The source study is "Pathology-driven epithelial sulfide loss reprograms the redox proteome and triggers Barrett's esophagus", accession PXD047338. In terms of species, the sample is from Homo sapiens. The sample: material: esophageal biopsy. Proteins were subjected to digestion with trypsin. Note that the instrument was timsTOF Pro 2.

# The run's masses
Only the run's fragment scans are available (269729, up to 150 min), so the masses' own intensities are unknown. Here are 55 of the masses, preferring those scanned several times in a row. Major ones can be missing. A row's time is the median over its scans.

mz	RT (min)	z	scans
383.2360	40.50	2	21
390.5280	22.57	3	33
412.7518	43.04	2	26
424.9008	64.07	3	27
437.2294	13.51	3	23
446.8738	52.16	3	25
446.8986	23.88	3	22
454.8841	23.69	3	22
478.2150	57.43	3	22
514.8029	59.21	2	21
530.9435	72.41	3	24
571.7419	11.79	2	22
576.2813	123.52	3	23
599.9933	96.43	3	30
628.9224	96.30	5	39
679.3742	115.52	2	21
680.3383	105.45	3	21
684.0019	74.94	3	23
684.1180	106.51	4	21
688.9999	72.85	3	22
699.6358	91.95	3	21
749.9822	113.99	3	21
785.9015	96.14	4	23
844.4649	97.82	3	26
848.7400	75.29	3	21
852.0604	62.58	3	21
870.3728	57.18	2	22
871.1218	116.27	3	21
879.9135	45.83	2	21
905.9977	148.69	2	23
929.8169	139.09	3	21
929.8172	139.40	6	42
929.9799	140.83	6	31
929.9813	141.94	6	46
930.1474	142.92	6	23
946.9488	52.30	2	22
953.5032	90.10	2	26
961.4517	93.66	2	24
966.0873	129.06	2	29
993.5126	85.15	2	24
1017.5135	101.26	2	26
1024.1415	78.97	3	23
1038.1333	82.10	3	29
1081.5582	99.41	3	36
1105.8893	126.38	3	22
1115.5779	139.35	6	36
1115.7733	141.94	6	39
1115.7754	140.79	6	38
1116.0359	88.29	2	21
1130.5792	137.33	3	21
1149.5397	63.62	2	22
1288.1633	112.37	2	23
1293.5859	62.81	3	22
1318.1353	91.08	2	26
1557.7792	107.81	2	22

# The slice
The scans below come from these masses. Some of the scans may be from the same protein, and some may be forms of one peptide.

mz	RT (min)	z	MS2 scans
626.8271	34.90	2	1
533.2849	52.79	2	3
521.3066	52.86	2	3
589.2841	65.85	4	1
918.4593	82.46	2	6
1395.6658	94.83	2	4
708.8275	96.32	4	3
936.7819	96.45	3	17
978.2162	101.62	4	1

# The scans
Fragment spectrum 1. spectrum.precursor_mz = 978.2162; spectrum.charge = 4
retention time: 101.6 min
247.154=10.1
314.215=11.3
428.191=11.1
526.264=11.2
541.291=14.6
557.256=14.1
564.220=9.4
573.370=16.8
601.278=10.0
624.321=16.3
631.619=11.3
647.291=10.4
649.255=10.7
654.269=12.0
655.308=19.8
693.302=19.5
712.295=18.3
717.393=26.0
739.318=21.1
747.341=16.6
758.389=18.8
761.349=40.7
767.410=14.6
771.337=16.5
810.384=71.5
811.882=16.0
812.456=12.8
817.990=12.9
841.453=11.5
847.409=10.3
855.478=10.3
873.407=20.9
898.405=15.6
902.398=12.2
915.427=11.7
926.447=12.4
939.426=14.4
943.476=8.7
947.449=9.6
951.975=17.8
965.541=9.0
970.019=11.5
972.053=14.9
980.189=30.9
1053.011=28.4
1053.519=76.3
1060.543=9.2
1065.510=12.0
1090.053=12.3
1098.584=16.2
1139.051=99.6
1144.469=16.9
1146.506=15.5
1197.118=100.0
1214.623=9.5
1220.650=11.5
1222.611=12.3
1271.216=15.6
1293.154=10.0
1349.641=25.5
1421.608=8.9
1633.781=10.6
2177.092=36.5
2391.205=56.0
Call: FVSSSSSGAYGGGYGGVLTASDGLLAGNEKLTM(+15.99)QNLNDR
Confidence in the match: 0.60
Protein: Keratin, type I cytoskeletal 19 (KRT19, P08727) (or a close relative), if the peptide is right
Assignments:
mz,ion
739.318,b8
810.384,y14(2+)
943.476,y17-17(2+)
951.975,y17(2+)
1053.011,y19(2+)
1139.051,y21(2+)
1144.469,b13
1293.154,y25-18(2+)
1421.608,b16

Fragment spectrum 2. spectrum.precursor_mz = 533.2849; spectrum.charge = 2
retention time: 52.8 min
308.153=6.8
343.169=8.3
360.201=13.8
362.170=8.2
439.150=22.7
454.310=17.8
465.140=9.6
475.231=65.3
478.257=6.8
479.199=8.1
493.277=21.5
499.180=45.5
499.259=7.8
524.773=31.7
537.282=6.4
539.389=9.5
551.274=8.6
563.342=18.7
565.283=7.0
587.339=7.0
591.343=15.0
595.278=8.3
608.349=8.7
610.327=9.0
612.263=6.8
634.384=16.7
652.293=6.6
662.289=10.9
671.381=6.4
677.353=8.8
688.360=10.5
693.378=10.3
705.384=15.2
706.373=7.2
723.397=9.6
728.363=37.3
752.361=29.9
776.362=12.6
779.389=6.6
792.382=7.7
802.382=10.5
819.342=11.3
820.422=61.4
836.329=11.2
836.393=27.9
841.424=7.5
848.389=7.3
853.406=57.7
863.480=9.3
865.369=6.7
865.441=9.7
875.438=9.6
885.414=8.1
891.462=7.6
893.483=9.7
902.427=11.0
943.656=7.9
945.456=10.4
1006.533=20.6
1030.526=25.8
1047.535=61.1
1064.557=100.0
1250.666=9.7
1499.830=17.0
Call: IVLQIDNAR with an aluminium ion in place of three protons (+23.958 Da) (unlocalised)
Confidence in the match: 0.90
Protein: Keratin, type I cytoskeletal 19 (KRT19, P08727) (or a close relative)
Assignments:
mz,ion
343.169,y3-17
360.201,y3
454.310,b4
499.180,y4
524.773,precursor-17(2+)
612.263,y5
688.360,b6-18
706.373,b6
820.422,b7
836.393,y7-17
853.406,y7
891.462,b8

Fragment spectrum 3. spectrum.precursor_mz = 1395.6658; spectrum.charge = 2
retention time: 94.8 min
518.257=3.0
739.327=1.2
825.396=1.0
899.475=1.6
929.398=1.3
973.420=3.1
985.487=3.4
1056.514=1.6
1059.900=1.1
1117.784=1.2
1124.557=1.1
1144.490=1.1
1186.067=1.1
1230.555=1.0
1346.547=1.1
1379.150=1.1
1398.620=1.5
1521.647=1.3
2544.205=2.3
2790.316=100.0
Call: FVSSSSSGAYGGGYGGVLTASD(-18.01)GLLAGNEK
Confidence in the match: 0.20
Lower-ranked matches: FVSSSSSGAYGGGYGGVLTAS(-18.01)DGLLAGNEK [0.15]
The fragments leave the site open.
Protein: Keratin, type I cytoskeletal 19 (KRT19, P08727) (or a close relative), if the peptide is right
Assignments, assuming the first:
mz,ion
518.257,y5
739.327,b8
973.420,b10
985.487,y10
1056.514,y11
1144.490,b13
1346.547,b15-18
2544.205,y28
2790.316,precursor

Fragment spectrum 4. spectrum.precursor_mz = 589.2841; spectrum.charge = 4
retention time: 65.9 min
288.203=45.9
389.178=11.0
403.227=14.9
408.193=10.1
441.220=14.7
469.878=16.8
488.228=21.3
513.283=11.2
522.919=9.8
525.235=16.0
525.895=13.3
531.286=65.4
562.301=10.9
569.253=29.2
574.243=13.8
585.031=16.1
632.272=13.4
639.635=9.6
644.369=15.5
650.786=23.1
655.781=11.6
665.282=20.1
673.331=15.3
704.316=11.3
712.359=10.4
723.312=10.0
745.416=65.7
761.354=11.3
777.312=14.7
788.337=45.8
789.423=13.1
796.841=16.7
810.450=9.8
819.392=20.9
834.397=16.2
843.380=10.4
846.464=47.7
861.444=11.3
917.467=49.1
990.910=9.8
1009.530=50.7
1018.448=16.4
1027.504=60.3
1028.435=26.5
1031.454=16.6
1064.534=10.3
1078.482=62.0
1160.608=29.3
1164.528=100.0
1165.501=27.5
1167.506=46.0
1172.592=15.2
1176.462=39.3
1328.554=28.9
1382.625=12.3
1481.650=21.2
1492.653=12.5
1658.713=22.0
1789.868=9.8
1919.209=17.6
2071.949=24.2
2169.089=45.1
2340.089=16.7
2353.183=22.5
Call: QGPGPSRDYSHYYTTIQDLR
Confidence in the match: 0.90
Protein: Keratin, type I cytoskeletal 19 (KRT19, P08727) (or a close relative)
Assignments:
mz,ion
288.203,y2
389.178,b8-18(2+)
403.227,y3
513.283,y4-18
531.286,y4
585.031,precursor-17(4+)
644.369,y5
745.416,y6
796.841,b14-17(2+)
846.464,y7
1009.530,y8
1028.435,b10-17
1164.528,b11-18
1165.501,b11-17
1172.592,y9
1328.554,b12-17
2071.949,y17

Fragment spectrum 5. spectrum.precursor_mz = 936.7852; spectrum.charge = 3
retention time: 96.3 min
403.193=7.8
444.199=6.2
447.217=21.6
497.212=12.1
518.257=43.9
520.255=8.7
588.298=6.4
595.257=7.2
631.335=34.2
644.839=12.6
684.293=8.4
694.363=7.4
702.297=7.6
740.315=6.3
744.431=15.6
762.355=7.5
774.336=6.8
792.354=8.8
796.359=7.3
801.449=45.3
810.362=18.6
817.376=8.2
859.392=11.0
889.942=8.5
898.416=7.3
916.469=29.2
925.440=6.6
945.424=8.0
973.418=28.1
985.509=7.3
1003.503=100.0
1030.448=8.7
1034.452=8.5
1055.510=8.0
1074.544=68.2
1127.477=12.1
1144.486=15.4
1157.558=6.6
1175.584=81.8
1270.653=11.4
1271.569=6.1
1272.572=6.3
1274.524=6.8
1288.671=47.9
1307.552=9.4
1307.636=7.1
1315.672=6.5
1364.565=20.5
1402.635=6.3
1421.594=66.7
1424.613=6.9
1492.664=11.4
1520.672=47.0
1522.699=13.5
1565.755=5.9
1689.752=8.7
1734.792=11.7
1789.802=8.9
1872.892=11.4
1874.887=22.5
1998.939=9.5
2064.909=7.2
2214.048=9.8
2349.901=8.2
Call: FVSSSSSGAYGGGYGGVLTASDGLLAGNEK
Confidence in the match: 0.99
Protein: Keratin, type I cytoskeletal 19 (KRT19, P08727) (or a close relative)
Assignments:
mz,ion
403.193,b4-18
447.217,y4
518.257,y5
588.298,y12(2+)
631.335,y6
644.839,y13(2+)
694.363,y14(2+)
744.431,y7
792.354,b9-18
801.449,y8
810.362,b9
889.942,y19(2+)
916.469,y9
945.424,a10
973.418,b10
985.509,y10-18
1003.503,y10
1030.448,b11
1055.510,y23-17(2+)
1074.544,y11
1144.486,b13
1157.558,y12-18
1175.584,y12
1270.653,y13-18
1272.572,y28-18(2+)
1288.671,y13
1307.552,b14
1364.565,b15
1421.594,b16
1492.664,a17
1520.672,b17
1734.792,b19
1998.939,y21
2064.909,b23
2214.048,y24

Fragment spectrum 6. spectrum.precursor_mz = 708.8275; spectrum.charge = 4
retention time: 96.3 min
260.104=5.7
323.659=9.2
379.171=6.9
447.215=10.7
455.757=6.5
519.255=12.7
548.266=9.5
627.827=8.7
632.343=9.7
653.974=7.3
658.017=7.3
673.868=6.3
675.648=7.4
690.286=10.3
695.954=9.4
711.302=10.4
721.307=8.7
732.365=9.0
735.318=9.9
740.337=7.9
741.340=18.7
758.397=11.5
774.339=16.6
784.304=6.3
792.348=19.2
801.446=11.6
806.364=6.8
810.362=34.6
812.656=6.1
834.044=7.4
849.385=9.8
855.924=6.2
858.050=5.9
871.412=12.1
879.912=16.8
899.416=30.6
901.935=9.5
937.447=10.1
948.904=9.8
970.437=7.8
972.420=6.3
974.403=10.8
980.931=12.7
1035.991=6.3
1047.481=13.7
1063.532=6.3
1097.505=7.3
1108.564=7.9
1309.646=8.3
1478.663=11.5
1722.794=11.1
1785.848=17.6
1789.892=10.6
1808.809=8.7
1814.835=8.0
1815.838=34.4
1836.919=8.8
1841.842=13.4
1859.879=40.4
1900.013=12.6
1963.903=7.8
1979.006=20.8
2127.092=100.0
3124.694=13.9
Call: FVSSSSSGAYGGGYGGVLTASDGLLAGNEK, carrying an aluminium ion in place of three protons (+23.958 Da) at an undetermined site
Confidence in the match: 0.40
Protein: Keratin, type I cytoskeletal 19 (KRT19, P08727) (or a close relative), if the peptide is right
Assignments:
mz,ion
447.215,y4
721.307,b8-18
792.348,b9-18
801.446,y8
810.362,b9
901.935,y19(2+)
1047.481,y22(2+)
1785.848,y19-17
1841.842,y20-18
1859.879,y20

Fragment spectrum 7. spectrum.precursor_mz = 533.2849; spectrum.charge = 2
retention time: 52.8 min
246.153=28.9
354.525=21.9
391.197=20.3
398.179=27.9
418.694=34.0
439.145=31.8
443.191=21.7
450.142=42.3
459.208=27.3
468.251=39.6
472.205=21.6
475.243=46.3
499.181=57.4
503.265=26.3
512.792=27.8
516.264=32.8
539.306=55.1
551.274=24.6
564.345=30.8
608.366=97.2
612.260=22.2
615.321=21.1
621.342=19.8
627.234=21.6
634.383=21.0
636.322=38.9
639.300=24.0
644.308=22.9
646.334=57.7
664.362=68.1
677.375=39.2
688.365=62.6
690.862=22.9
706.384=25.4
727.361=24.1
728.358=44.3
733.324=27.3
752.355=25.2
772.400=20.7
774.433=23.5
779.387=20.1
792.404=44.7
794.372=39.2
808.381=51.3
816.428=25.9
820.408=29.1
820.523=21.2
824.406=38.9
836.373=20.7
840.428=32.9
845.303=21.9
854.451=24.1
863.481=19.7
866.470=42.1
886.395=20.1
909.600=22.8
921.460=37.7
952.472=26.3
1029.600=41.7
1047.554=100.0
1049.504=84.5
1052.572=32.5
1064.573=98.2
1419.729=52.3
Call: IVLQIDNAR and an aluminium ion in place of three protons (+23.958 Da), position not fixed by the fragments
Confidence in the match: 0.40
Protein: Keratin, type I cytoskeletal 19 (KRT19, P08727) (or a close relative), if the peptide is right
Assignments:
mz,ion
246.153,y2
418.694,y7-17(2+)
499.181,y4
612.260,y5
688.365,b6-18
820.408,b7
836.373,y7-17
952.472,y8

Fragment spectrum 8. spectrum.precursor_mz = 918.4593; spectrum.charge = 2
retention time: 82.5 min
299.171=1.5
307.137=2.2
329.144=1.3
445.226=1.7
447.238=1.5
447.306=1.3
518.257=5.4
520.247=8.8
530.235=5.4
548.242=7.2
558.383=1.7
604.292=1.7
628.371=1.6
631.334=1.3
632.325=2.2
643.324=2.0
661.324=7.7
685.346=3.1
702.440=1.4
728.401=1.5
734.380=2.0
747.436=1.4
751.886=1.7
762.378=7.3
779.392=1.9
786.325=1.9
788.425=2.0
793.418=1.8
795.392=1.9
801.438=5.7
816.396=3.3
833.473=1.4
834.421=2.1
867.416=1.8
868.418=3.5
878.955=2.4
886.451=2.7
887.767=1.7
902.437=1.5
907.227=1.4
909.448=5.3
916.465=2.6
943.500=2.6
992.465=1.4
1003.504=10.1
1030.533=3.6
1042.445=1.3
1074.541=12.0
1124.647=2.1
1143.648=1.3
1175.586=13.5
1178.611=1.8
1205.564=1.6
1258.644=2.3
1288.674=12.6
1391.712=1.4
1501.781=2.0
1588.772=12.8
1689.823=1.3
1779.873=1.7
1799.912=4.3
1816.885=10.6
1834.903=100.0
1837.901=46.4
Against scan 5, the neutral mass is about 972.43 Da lighter. Shared peaks include scan 5's y5, y6, y8, y9, y10, y11, y12 and y13. Moved by the same mass: scan 5's b17 to 548.242 (b7 here), b19 to 762.378 (b9 here).
Call: GGGYGGVLTASDGLLAGNEK
Confidence in the match: 0.99
Protein: Keratin, type I cytoskeletal 19 (KRT19, P08727) (or a close relative)
Assignments:
mz,ion
518.257,y5
520.247,a7
530.235,b7-18
548.242,b7
631.334,y6
643.324,b8-18
661.324,b8
734.380,a9
762.378,b9
801.438,y8
902.437,b11-18
909.448,precursor-18(2+)
916.465,y9
1003.504,y10
1074.541,y11
1175.586,y12
1205.564,b14
1288.674,y13
1501.781,y16
1689.823,b19

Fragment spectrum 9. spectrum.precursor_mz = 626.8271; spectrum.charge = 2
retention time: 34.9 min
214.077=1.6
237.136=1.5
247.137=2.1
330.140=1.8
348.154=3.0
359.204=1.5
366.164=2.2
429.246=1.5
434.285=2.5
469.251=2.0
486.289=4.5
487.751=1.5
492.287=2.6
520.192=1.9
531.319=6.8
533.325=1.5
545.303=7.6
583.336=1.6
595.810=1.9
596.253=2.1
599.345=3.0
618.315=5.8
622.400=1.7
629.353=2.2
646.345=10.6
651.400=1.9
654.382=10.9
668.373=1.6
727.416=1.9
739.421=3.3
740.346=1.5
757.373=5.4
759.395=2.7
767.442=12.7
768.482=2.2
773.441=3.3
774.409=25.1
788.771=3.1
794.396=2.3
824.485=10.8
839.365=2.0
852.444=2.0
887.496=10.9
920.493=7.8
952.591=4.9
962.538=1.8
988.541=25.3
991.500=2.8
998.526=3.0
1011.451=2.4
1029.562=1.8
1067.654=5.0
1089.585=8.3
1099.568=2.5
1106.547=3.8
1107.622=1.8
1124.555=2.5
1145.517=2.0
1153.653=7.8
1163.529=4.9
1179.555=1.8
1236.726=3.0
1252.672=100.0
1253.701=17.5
Call: YTTIQDLRDK
Confidence in the match: 0.99
Protein: Keratin, type I cytoskeletal 19 (KRT19, P08727) (or a close relative)
Assignments:
mz,ion
348.154,b3-18
366.164,b3
487.751,b8-17(2+)
531.319,y4
545.303,y9(2+)
618.315,precursor-17(2+)
646.345,y5
757.373,y6-17
774.409,y6
887.496,y7
988.541,y8
1089.585,y9
1106.547,b9

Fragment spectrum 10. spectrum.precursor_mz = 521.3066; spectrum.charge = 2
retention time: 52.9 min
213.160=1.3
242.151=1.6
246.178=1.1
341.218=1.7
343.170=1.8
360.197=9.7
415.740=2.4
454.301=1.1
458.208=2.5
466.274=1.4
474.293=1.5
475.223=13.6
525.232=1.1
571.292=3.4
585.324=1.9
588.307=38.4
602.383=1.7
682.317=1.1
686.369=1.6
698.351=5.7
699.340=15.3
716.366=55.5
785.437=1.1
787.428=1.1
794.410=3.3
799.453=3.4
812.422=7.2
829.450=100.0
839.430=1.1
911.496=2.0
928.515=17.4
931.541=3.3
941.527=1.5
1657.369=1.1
Against scan 2, this peptide measures about 23.96 Da lighter. The peaks in common include scan 2's b4 and y3. Moved by the same mass: scan 2's y4 to 475.223, y5 to 588.307, y7 to 829.450.
Call: IVLQIDNAR
Confidence in the match: 0.99
Protein: Keratin, type I cytoskeletal 19 (KRT19, P08727) (or a close relative)
Assignments:
mz,ion
213.160,b2
242.151,internal-LQ
341.218,internal-VLQ
343.170,y3-17
360.197,y3
454.301,b4
475.223,y4
588.307,y5
698.351,y6-18
699.340,y6-17
716.366,y6
812.422,y7-17
829.450,y7
911.496,y8-17
928.515,y8

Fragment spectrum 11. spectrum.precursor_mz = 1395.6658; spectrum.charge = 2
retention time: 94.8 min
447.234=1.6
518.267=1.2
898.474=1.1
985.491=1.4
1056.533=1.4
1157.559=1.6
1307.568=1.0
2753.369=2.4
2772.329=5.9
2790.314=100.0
Call: FVSSSSSGAYGGGYGGVLTASD(-18.01)GLLAGNEK
Confidence in the match: 0.30
Protein: Keratin, type I cytoskeletal 19 (KRT19, P08727) (or a close relative), if the peptide is right
Assignments:
mz,ion
518.267,y5
898.474,y9
985.491,y10
1056.533,y11
1157.559,y12
1307.568,b14

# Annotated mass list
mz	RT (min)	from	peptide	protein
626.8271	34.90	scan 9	YTTIQDLRDK	KRT19 (or a close relative)
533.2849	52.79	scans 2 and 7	IVLQIDNAR, carrying an aluminium ion in place of three protons (+23.958 Da) at an undetermined site	KRT19 (or a close relative)
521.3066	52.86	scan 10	IVLQIDNAR	KRT19 (or a close relative)
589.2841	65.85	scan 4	QGPGPSRDYSHYYTTIQDLR	KRT19 (or a close relative)
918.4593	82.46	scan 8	GGGYGGVLTASDGLLAGNEK	KRT19 (or a close relative)
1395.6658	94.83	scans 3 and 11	FVSSSSSGAYGGGYGGVLTASD(-18.01)GLLAGNEK (only a guess)	KRT19 (or a close relative), if the peptide is right
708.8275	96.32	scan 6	FVSSSSSGAYGGGYGGVLTASDGLLAGNEK and an aluminium ion in place of three protons (+23.958 Da), position not fixed by the fragments (only a guess)	KRT19 (or a close relative), if the peptide is right
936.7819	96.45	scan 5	FVSSSSSGAYGGGYGGVLTASDGLLAGNEK	KRT19 (or a close relative)
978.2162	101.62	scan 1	FVSSSSSGAYGGGYGGVLTASDGLLAGNEKLTM(+15.99)QNLNDR (uncertain)	KRT19 (or a close relative), if the peptide is right

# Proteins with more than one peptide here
- Scans 2, 4, 5, 8, 9 and 10: 5 peptides of Keratin, type I cytoskeletal 19 (KRT19, P08727). These scans cover residues 52-81, 119-140 and 151-159 of its 400 residues. 1 of the peptides could also come from a close relative. Scans 1, 3, 6, 7 and 11 may belong here too.